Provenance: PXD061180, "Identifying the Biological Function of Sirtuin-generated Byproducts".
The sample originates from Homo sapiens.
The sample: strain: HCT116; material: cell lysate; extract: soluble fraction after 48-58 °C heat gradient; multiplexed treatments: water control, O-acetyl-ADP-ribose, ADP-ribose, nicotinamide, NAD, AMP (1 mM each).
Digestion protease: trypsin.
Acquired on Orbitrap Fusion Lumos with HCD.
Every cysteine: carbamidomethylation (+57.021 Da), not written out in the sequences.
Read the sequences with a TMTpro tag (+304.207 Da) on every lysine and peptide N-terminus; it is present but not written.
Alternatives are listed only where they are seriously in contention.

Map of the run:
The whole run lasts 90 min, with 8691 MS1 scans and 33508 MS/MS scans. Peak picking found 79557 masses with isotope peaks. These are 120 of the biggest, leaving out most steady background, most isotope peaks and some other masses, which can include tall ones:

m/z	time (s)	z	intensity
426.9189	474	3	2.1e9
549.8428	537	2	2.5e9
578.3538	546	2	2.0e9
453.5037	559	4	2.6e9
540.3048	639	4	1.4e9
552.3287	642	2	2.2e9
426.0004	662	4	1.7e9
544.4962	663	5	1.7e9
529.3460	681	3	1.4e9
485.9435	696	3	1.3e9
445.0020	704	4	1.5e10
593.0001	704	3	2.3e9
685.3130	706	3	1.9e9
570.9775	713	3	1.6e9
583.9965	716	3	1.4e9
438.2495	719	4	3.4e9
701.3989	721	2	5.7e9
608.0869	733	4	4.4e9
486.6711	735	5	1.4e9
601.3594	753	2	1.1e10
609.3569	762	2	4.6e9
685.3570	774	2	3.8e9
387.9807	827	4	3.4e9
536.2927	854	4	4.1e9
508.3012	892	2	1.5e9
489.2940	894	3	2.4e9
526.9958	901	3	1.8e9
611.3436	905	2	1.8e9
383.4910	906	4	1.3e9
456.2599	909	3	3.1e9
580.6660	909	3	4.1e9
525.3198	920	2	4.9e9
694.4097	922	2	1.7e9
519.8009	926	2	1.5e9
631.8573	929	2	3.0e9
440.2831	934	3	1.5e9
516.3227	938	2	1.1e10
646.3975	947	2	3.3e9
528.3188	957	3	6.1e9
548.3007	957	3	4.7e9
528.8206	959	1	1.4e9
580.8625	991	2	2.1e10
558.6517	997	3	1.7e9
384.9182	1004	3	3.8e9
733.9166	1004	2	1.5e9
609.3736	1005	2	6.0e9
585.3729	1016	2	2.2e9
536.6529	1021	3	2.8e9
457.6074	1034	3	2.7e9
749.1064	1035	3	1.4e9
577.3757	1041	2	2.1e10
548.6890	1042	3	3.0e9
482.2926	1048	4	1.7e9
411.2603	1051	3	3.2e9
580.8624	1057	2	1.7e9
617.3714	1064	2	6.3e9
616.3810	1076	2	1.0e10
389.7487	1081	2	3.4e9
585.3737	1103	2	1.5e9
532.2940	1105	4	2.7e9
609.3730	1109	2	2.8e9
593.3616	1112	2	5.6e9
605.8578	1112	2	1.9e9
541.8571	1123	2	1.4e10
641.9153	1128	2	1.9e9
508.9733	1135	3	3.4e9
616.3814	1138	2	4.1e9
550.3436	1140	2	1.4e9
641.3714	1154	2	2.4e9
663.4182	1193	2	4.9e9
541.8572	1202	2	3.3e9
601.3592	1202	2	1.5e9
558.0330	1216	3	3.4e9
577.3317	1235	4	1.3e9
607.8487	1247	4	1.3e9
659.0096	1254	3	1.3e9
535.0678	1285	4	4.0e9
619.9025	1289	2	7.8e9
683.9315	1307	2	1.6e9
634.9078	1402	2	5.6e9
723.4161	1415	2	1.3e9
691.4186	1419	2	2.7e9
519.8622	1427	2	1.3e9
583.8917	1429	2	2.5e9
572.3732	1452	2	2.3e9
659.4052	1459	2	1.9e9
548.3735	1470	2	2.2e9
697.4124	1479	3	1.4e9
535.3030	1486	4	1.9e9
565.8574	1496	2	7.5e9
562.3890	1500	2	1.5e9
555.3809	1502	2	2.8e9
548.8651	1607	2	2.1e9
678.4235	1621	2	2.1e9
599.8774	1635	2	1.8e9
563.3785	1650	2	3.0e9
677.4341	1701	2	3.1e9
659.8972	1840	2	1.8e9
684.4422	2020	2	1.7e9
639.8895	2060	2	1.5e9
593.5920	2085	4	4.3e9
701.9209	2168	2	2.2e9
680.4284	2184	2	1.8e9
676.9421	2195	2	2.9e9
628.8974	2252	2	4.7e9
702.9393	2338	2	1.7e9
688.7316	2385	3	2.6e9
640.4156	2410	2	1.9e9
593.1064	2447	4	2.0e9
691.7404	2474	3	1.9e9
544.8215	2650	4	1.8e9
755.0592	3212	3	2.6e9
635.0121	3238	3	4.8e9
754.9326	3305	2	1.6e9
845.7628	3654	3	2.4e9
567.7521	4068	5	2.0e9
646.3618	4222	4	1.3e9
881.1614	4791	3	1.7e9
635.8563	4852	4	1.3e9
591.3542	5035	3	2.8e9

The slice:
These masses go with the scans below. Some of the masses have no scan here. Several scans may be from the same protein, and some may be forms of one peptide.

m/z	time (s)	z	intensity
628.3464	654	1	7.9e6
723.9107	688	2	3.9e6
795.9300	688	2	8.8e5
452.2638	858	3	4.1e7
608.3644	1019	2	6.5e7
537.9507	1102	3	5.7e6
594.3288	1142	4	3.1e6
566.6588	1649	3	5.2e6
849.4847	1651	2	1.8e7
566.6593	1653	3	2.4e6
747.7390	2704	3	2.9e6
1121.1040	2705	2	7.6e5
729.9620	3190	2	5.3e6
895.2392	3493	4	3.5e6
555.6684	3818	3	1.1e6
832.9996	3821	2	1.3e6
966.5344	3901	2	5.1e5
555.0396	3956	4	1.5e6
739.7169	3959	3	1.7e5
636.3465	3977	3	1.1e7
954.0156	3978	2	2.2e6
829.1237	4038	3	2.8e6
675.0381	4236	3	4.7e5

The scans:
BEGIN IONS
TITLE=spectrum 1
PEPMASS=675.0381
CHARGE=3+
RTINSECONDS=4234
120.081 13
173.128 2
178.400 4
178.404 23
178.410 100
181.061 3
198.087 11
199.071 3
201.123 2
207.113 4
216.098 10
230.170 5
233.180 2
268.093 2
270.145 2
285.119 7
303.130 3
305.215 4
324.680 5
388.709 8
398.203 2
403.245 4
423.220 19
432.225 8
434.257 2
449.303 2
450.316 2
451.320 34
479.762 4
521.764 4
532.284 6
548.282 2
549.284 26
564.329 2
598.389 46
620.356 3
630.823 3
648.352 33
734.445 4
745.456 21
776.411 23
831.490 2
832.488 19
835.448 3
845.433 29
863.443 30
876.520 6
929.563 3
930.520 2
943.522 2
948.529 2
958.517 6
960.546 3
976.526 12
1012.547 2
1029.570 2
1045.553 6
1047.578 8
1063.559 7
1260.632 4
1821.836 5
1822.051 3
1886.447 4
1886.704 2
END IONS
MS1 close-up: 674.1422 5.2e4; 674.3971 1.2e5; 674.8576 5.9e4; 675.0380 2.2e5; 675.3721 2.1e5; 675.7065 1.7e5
Peptide: EDVQSLSQSFFK (secure)
Marked peaks:
120.081: Imm-F
173.128: internal-SL-CO
198.087: internal-QS-H2O
201.123: internal-SL
216.098: internal-QS
285.119: internal-SQS-H2O
303.130: internal-SQS
305.215: cleaved tag
434.257: b1+
451.320: y1+
549.284: b2+
598.389: y2+
620.356: a3+
648.352: b3+
745.456: y3+
776.411: b4+
832.488: y4+
835.448: a5+
845.433: b5-H2O+
863.443: b5+
943.522: y5-NH3+
948.529: a6+
958.517: b6-H2O+
960.546: y5+
976.526: b6+
1029.570: y6-H2O+
1045.553: b7-H2O+
1047.578: y6+
1063.559: b7+
1260.632: b9-H2O+

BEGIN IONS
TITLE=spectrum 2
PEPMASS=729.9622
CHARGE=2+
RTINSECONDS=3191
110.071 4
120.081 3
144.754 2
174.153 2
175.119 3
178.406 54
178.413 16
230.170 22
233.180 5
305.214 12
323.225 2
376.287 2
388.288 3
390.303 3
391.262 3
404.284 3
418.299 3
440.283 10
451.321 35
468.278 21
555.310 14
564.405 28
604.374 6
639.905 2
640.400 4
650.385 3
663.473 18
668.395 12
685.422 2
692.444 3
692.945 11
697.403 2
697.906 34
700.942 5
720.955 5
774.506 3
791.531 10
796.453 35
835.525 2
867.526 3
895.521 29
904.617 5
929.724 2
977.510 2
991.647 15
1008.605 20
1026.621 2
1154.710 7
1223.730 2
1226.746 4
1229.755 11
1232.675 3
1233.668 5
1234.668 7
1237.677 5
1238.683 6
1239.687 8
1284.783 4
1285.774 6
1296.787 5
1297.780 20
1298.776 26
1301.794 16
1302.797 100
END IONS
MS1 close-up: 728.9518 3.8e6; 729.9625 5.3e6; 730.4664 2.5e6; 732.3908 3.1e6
Peptide: YSLQVLK (secure)
Marked peaks:
305.214: cleaved tag
440.283: a1+
451.321: y1+
468.278: b1+
555.310: b2+
564.405: y2+
640.400: a3+
650.385: b3-H2O+
663.473: y3+
668.395: b3+
720.955: precursor-H2O++
774.506: y4-NH3+
791.531: y4+
796.453: b4+
867.526: a5+
895.521: b5+
904.617: y5+
991.647: y6+
1008.605: b6+

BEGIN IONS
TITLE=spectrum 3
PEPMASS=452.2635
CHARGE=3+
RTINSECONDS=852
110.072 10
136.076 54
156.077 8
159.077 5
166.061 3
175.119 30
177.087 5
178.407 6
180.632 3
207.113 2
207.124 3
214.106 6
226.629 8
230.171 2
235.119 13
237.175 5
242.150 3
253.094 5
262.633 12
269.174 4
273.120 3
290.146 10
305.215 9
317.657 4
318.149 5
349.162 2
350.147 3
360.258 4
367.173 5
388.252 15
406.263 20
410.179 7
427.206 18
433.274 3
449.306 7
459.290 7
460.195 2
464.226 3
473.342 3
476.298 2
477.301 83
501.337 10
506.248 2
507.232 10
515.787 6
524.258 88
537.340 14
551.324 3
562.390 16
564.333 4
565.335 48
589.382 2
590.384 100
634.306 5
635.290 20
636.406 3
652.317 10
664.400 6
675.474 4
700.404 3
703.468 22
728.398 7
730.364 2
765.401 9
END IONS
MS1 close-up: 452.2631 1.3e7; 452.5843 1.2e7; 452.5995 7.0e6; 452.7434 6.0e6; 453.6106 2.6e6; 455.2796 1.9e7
Peptide: TALLQPHDR (secure)
Marked peaks:
110.072: Imm-H
175.119: y1+
207.124: internal-PH-CO
214.106: y3++
235.119: internal-PH
242.150: internal-LQ
253.094: internal-HD
262.633: y4++
273.120: y2-NH3+
290.146: y2+
305.215: cleaved tag
317.657: y5-H2O++
318.149: y5-NH3++
350.147: internal-PHD
406.263: b1+
410.179: y3-NH3+
427.206: y3+
449.306: a2+
459.290: b2-H2O+
477.301: b2+
506.248: y4-H2O+
507.232: y4-NH3+
524.258: y4+
562.390: a3+
590.384: b3+
634.306: y5-H2O+
635.290: y5-NH3+
652.317: y5+
675.474: a4+
703.468: b4+
765.401: y6+

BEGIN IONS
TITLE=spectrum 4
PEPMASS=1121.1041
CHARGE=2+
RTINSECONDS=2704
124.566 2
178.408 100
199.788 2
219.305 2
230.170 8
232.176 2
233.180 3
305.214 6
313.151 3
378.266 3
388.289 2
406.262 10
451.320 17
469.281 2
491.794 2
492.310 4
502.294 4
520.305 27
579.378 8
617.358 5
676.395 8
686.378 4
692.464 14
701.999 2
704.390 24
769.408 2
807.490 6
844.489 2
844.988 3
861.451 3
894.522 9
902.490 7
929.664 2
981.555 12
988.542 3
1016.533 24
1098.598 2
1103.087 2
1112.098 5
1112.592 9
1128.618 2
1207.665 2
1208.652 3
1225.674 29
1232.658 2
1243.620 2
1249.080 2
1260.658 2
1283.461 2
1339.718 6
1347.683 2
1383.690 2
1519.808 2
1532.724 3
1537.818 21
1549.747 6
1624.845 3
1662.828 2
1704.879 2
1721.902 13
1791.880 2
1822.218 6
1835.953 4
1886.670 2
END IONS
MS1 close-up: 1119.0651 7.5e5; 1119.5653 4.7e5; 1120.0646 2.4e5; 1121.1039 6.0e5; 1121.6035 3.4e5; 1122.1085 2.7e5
Peptide: TNPSPTNPFSSDLQK (secure)
Marked peaks:
305.214: cleaved tag
313.151: internal-PTN
378.266: a1+
406.262: b1+
451.320: y1+
492.310: a2+
502.294: b2-H2O+
520.305: b2+
579.378: y2+
617.358: b3+
676.395: a4+
686.378: b4-H2O+
692.464: y3+
704.390: b4+
769.408: y11++
807.490: y4+
861.451: y13++
894.522: y5+
902.490: b6+
981.555: y6+
988.542: a7+
1016.533: b7+
1112.098: precursor-H2O++
1112.592: precursor-NH3++
1128.618: y7+
1207.665: y8-H2O+
1208.652: y8-NH3+
1225.674: y8+
1232.658: a9+
1243.620: b9-NH3+
1260.658: b9+
1339.718: y9+
1347.683: b10+
1519.808: y11-H2O+
1532.724: b12-NH3+
1537.818: y11+
1549.747: b12+
1624.845: y12+
1662.828: b13+
1704.879: y13-NH3+
1721.902: y13+
1835.953: y14+

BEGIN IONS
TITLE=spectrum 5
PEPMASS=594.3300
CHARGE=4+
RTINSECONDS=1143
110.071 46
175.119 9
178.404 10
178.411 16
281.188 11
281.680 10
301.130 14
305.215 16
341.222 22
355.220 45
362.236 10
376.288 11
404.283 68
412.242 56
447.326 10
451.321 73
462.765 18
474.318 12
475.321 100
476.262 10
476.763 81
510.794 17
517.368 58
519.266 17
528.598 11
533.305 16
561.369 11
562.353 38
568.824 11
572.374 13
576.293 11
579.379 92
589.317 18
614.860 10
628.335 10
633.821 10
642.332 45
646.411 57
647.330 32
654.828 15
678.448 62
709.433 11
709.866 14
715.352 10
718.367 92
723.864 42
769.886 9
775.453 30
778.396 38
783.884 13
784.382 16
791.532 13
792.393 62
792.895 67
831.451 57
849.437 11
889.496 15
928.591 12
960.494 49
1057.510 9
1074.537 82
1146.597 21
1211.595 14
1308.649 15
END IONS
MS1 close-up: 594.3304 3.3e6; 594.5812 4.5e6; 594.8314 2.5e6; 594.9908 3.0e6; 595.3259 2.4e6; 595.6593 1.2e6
Peptide: VLEENQEHYHIVQK (secure)
Marked peaks:
110.071: Imm-H
281.680: y2-NH3++
301.130: internal-HY
305.215: cleaved tag
376.288: a1+
404.283: b1+
451.321: y1+
517.368: b2+
528.598: b10+++
561.369: y2-H2O+
562.353: y2-NH3+
579.379: y2+
614.860: y7++
633.821: b8-NH3++
642.332: b8++
646.411: b3+
678.448: y3+
715.352: b9-NH3++
723.864: b9++
775.453: b4+
783.884: b10-NH3++
784.382: b10-NH3++ 13C
791.532: y4+
792.393: b10++
792.895: b10++ 13C
889.496: b5+
928.591: y5+
1146.597: b7+

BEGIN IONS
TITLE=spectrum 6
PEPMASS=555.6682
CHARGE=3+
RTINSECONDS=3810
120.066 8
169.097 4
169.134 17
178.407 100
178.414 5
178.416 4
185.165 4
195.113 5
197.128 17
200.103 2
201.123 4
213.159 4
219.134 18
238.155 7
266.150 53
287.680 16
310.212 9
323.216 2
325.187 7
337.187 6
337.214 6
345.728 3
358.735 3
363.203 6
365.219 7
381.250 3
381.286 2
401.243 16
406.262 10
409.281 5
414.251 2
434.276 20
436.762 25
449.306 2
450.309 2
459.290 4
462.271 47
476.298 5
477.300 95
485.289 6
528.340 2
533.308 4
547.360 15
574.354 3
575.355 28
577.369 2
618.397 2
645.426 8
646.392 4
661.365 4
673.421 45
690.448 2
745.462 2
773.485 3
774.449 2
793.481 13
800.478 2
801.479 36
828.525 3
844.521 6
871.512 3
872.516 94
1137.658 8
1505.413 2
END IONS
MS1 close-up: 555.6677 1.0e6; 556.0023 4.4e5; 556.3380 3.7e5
Peptide: TAPVQAPPAPVIVT (secure)
Marked peaks:
120.066: y1+
201.123: y2-H2O+
219.134: y2+
266.150: internal-APP
310.212: internal-PVI
325.187: internal-PVQ
337.187: internal-APPA
363.203: internal-PPAP
365.219: internal-PAPV
381.250: internal-APVI
406.262: b1+
409.281: internal-PVIV
449.306: a2+
459.290: b2-H2O+
462.271: internal-PPAPV
477.300: b2+
528.340: y5+
574.354: b3+
575.355: internal-PPAPVI
577.369: internal-PAPVIV
645.426: a4+
673.421: b4+
773.485: a5+
793.481: y8+
801.479: b5+
844.521: a6+
872.516: b6+
1137.658: b9+

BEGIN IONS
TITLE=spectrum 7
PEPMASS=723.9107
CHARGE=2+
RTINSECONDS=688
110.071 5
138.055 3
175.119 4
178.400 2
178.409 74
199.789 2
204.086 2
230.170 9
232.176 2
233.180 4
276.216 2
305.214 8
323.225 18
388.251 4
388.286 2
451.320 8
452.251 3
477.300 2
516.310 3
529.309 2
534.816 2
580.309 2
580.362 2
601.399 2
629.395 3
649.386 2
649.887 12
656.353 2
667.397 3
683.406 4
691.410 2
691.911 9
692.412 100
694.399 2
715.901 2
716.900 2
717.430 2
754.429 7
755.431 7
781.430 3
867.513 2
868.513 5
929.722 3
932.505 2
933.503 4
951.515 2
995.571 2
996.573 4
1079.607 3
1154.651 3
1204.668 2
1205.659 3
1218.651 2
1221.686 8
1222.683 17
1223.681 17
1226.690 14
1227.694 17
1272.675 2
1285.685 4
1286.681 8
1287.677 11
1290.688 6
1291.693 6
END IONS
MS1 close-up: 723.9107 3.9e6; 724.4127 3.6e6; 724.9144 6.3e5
Peptide: M(ox)QISSEK (probable)
Marked peaks:
305.214: cleaved tag
451.320: y1+
452.251: b1+
516.310: b2-CH4SO+
580.309: b2+
580.362: y2+
629.395: b3-CH4SO+
649.386: y3-H2O+
667.397: y3+
691.911: precursor-CH4SO++
754.429: y4+
867.513: y5+
932.505: b6-CH4SO+
995.571: y6+

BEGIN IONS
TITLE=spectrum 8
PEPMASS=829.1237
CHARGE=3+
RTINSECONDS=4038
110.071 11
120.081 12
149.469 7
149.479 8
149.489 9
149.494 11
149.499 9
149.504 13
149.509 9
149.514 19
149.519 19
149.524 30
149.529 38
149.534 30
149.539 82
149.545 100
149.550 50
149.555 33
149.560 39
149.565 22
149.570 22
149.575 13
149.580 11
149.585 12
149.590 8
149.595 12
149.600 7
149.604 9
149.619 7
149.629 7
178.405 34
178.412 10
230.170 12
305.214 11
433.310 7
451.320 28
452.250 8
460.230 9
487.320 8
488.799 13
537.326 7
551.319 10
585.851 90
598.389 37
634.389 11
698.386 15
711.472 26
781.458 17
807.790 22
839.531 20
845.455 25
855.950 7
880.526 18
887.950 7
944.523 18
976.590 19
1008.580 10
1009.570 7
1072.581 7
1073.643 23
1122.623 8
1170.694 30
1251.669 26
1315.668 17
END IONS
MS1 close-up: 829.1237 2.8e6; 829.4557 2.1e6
Peptide: M(ox)VFFVQNEPPHQIFK (secure)
Marked peaks:
110.071: Imm-H
120.081: Imm-F
305.214: cleaved tag
433.310: y1-H2O+
451.320: y1+
452.250: b1+
460.230: internal-PPHQ
487.320: b2-CH4SO+
488.799: y5++
537.326: y6++
551.319: b2+
585.851: y7++
598.389: y2+
634.389: b3-CH4SO+
698.386: b3+
711.472: y3+
781.458: b4-CH4SO+
807.790: precursor-CH4SO+++
839.531: y4+
845.455: b4+
880.526: b5-CH4SO+
887.950: b12++
944.523: b5+
976.590: y5+
1008.580: b6-CH4SO+
1072.581: b6+
1073.643: y6+
1122.623: b7-CH4SO+
1170.694: y7+
1251.669: b8-CH4SO+
1315.668: b8+

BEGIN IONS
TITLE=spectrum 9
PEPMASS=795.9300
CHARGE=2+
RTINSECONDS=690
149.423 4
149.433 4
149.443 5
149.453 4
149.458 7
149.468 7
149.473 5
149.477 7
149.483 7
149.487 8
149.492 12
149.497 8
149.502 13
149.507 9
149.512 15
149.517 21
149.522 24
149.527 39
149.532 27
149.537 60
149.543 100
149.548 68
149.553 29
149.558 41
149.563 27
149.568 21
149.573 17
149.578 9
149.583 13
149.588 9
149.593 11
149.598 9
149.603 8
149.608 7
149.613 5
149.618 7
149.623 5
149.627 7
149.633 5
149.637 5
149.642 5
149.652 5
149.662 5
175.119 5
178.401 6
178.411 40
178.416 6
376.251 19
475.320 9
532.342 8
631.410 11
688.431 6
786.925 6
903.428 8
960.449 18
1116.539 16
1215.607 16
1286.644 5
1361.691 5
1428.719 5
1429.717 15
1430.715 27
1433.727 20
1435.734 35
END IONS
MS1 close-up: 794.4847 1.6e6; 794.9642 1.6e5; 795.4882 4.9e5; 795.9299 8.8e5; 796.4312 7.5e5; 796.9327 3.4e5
Peptide: AVGVGPGSSAGSNAR (probable)
Marked peaks:
175.119: y1+
376.251: b1+
475.320: b2+
532.342: b3+
631.410: b4+
688.431: b5+
786.925: precursor-H2O++
903.428: y10+
960.449: y11+
1116.539: y13+
1215.607: y14+

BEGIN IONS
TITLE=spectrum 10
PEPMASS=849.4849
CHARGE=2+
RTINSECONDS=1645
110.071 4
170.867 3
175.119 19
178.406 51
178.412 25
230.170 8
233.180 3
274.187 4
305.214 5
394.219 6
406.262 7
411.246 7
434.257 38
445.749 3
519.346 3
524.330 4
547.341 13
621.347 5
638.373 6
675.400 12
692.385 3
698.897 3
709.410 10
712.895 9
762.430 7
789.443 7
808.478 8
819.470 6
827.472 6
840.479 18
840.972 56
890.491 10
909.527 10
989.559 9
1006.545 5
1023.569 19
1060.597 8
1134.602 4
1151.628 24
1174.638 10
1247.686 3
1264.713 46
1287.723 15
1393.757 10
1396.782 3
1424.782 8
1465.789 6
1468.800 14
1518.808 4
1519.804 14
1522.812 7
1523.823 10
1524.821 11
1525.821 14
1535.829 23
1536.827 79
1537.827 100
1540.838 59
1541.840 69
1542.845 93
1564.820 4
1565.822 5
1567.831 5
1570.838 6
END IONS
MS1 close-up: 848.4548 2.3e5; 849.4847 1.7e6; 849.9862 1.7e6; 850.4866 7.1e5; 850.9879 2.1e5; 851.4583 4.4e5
Peptide: ELQNTVANLHVR (secure)
Marked peaks:
110.071: Imm-H
175.119: y1+
274.187: y2+
305.214: cleaved tag
394.219: y3-NH3+
406.262: a1+
411.246: y3+
434.257: b1+
519.346: a2+
524.330: y4+
547.341: b2+
621.347: y5-NH3+
638.373: y5+
675.400: b3+
692.385: y6-NH3+
709.410: y6+
712.895: b10++
762.430: b11++
789.443: b4+
808.478: y7+
840.479: precursor-H2O++
840.972: precursor-NH3++
890.491: b5+
909.527: y8+
989.559: b6+
1006.545: y9-NH3+
1023.569: y9+
1060.597: b7+
1134.602: y10-NH3+
1151.628: y10+
1174.638: b8+
1247.686: y11-NH3+
1264.713: y11+
1287.723: b9+
1396.782: a10+
1424.782: b10+

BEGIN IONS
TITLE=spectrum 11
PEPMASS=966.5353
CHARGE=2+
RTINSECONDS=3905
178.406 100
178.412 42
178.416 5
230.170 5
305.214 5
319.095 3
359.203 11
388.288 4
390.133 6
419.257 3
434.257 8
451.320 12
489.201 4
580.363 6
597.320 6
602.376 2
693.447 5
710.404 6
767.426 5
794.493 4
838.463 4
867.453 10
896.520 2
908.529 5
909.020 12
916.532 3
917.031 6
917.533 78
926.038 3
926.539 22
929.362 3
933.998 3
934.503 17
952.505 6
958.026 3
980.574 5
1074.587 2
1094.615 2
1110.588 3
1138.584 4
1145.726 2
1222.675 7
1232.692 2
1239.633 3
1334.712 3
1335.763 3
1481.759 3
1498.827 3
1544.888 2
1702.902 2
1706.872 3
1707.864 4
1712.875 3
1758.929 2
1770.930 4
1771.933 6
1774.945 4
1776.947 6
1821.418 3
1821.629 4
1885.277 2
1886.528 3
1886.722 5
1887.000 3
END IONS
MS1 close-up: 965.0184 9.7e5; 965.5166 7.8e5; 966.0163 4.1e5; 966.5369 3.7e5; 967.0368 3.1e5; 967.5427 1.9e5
Peptide: EYLGANWTLEK (probable)
Marked peaks:
305.214: cleaved tag
434.257: b1+
451.320: y1+
580.363: y2+
597.320: b2+
693.447: y3+
710.404: b3+
767.426: b4+
794.493: y4+
838.463: b5+
934.503: b6-H2O+
952.505: b6+
958.026: precursor-NH3++
980.574: y5+
1094.615: y6+
1110.588: a7+
1138.584: b7+
1222.675: y8+
1239.633: b8+
1334.712: b9-H2O+
1335.763: y9+
1481.759: b10+
1498.827: y10+

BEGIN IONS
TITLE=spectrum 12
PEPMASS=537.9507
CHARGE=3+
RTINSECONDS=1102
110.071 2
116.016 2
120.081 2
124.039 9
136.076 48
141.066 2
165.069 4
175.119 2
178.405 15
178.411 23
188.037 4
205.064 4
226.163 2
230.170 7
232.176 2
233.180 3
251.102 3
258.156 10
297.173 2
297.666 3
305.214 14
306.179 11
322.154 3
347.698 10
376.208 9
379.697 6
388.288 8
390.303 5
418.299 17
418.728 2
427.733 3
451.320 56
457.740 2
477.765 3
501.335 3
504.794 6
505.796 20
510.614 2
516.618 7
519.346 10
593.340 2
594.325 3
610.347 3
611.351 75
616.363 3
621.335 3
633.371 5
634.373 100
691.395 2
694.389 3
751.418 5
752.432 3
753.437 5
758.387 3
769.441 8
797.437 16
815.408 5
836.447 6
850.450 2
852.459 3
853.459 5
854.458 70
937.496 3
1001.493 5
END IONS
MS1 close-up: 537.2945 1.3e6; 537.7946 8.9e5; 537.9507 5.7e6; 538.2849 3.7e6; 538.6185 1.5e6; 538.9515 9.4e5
Peptide: LTDYGM(ox)CK (secure)
Marked peaks:
136.076: Imm-Y
205.064: internal-GM(ox)
226.163: y1++
297.666: y2-NH3++
305.214: cleaved tag
306.179: y2++
347.698: y3-CH4SO++
379.697: y3++
390.303: a1+
418.299: b1+
451.320: y1+
501.335: b2-H2O+
516.618: precursor-CH4SO+++
519.346: b2+
593.340: y2-H2O+
594.325: y2-NH3+
611.351: y2+
616.363: b3-H2O+
634.373: b3+
694.389: y3-CH4SO+
758.387: y3+
769.441: a4+
797.437: b4+
815.408: y4+
836.447: b5-H2O+
854.458: b5+
937.496: b6-CH4SO+
1001.493: b6+

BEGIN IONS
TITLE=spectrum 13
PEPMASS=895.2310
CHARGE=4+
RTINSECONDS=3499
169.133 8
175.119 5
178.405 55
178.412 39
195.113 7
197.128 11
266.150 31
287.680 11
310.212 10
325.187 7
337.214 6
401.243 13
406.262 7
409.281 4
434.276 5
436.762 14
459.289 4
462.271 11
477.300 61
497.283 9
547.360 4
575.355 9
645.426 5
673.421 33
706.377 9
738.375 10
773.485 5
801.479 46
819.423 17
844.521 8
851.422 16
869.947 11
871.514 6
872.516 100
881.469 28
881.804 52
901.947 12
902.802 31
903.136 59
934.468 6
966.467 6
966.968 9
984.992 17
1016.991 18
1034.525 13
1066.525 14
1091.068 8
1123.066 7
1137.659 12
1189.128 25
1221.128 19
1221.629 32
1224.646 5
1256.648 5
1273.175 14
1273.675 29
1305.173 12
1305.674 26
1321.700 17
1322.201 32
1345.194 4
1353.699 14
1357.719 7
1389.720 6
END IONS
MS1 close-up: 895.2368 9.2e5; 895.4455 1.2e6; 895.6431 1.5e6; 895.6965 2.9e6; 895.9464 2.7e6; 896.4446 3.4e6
Relative to scan 6, this peptide measures about 1912.91 Da heavier. Recurring here: scan 6's b1+, b2+, b4+, b5+, b6+ and b9+.
Peptide: TAPVQAPPAPVIVTETPEPAM(ox)TSGVYRPPGAR (secure)
Marked peaks:
169.133: internal-PV-CO
175.119: y1+
195.113: internal-PP
197.128: internal-PV
266.150: internal-APP
310.212: internal-PVI
325.187: internal-PVQ
406.262: b1+
409.281: internal-PVIV
459.289: b2-H2O+
462.271: internal-PPAPV
477.300: b2+
497.283: y5+
575.355: internal-PPAPVI
645.426: a4+
673.421: b4+
706.377: y14-CH4SO++
738.375: y14++
773.485: a5+
801.479: b5+
819.423: y16-CH4SO++
844.521: a6+
851.422: y16++
869.947: y17-CH4SO++
872.516: b6+
901.947: y17++
902.802: y26+++
903.136: y26+++ 13C
934.468: y18-CH4SO++
966.467: y18++
966.968: y18++ 13C
984.992: y19-CH4SO++
1016.991: y19++
1034.525: y20-CH4SO++
1066.525: y20++
1091.068: y21-CH4SO++
1123.066: y21++
1137.659: b9+
1189.128: y23-CH4SO++
1221.128: y23++
1221.629: y23++ 13C
1224.646: y24-CH4SO++
1256.648: y24++
1273.175: y25-CH4SO++
1273.675: y25-CH4SO++ 13C
1305.173: y25++
1305.674: y25++ 13C
1321.700: y26-CH4SO++
1322.201: y26-CH4SO++ 13C
1345.194: y26-NH3++
1353.699: y26++

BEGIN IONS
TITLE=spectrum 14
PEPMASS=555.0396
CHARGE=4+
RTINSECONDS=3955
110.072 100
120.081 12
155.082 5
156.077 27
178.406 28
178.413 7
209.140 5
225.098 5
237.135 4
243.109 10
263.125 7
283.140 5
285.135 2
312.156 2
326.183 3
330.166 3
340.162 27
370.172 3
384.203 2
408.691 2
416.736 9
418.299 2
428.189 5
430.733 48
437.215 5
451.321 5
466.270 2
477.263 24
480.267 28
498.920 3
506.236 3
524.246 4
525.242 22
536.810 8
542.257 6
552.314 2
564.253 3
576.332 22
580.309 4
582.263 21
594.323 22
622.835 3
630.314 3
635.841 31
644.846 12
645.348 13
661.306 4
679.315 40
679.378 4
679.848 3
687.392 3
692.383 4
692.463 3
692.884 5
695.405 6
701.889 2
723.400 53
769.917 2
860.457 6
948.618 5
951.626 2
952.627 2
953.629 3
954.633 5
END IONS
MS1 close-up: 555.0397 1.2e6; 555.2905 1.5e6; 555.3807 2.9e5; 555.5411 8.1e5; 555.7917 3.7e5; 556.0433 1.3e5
Peptide: GDVFHVLDTLHPGPGQSH (secure)
Marked peaks:
110.072: Imm-H
120.081: Imm-F
155.082: internal-PG
156.077: y1+
209.140: internal-HV-CO
225.098: y2-H2O+
237.135: internal-HV
243.109: y2+
263.125: y5++
283.140: internal-PGQ
285.135: internal-FH
312.156: internal-LDT-H2O
330.166: internal-LDT
340.162: y7++
370.172: internal-PGQS
384.203: internal-VFH
408.691: y8++
428.189: y4+
430.733: b5++
437.215: internal-PGPGQ
477.263: b2+
480.267: b6++
498.920: y14+++
524.246: internal-PGPGQS
525.242: y5+
536.810: b7++
564.253: y6-H2O+
576.332: b3+
582.263: y6+
594.323: b8++
635.841: b9-H2O++
644.846: b9++
645.348: b9++ 13C
661.306: y7-H2O+
679.315: y7+
692.383: b10-H2O++
692.884: b10-H2O++ 13C
695.405: a4+
723.400: b4+
769.917: b11++
860.457: b5+

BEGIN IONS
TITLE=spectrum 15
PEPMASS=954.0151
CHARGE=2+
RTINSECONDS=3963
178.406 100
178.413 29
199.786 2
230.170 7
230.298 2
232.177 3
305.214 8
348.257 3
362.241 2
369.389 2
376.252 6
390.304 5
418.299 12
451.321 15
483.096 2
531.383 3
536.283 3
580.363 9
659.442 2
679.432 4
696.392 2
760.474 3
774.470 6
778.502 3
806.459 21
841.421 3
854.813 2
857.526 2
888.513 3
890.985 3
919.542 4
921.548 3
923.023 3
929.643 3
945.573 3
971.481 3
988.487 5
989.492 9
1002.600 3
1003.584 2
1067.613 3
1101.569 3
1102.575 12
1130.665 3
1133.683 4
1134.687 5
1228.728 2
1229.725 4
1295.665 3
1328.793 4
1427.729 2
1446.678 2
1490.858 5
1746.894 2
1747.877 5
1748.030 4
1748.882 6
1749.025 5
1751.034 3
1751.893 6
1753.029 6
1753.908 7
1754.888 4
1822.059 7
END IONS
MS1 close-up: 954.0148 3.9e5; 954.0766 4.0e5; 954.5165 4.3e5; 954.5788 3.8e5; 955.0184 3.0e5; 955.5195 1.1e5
Peptide: ACFGTFLPEEK (secure)
Marked peaks:
305.214: cleaved tag
348.257: a1+
376.252: b1+
451.321: y1+
536.283: b2+
580.363: y2+
806.459: y4+
841.421: b5+
919.542: y5+
988.487: b6+
1101.569: b7+
Probably co-isolated: ILQDGGLQVVEK (2+), giving b2+ 531.383, b3+ 659.442, y3+ 679.432, b4+ 774.470, y4+ 778.502, b6+ 888.513, y8+ 1133.683, b9+ 1228.728

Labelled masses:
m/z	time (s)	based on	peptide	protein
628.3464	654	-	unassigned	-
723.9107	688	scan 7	M(ox)QISSEK	CDV3
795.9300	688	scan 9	AVGVGPGSSAGSNAR	TJP3
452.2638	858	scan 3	TALLQPHDR	SHMT2
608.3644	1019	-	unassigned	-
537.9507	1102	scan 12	LTDYGM(ox)CK	PRKCI (or a close relative)
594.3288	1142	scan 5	VLEENQEHYHIVQK	NUP107
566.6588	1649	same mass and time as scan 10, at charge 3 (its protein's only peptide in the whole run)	ELQNTVANLHVR	SCAMP2 (rests on one peptide)
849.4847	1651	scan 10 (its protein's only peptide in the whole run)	ELQNTVANLHVR	SCAMP2 (rests on one peptide)
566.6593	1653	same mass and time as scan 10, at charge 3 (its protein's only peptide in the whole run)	ELQNTVANLHVR	SCAMP2 (rests on one peptide)
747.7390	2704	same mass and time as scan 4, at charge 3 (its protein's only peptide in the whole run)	TNPSPTNPFSSDLQK	NUMB (rests on one peptide)
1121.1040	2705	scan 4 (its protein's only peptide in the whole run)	TNPSPTNPFSSDLQK	NUMB (rests on one peptide)
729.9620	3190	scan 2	YSLQVLK	SHMT2
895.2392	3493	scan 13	TAPVQAPPAPVIVTETPEPAM(ox)TSGVYRPPGAR	CDV3
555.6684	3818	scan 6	TAPVQAPPAPVIVT	CDV3
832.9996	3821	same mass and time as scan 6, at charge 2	TAPVQAPPAPVIVT	CDV3
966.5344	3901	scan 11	EYLGANWTLEK	NUP107
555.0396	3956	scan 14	GDVFHVLDTLHPGPGQSH	TJP3
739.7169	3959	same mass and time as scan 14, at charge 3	GDVFHVLDTLHPGPGQSH	TJP3
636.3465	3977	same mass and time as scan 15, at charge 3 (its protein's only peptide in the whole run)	ACFGTFLPEEK	SDHAF3 (rests on one peptide)
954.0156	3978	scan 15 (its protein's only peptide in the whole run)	ACFGTFLPEEK	SDHAF3 (rests on one peptide)
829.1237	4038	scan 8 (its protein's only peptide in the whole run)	M(ox)VFFVQNEPPHQIFK	KIAA0319L (rests on one peptide)
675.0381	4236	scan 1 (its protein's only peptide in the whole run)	EDVQSLSQSFFK	ABCA5 (rests on one peptide)

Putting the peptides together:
- Scans 2 and 3: 2 peptides of Serine hydroxymethyltransferase, mitochondrial (SHMT2, P34897). These scans cover residues 152-160 and 350-356 of its 504 residues.
- Scans 5 and 11: 2 peptides of Nuclear pore complex protein Nup107 (NUP107, P57740). These scans cover residues 481-491 and 504-517 of its 925 residues.
- Scans 6, 7 and 13: 3 peptides of Protein CDV3 homolog (CDV3, Q9UKY7). These scans cover residues 103-109 and 144-175 of its 258 residues.
- Scans 9 and 14: 2 peptides of Tight junction protein ZO-3 (TJP3, O95049). These scans cover residues 499-516 and 557-571 of its 919 residues.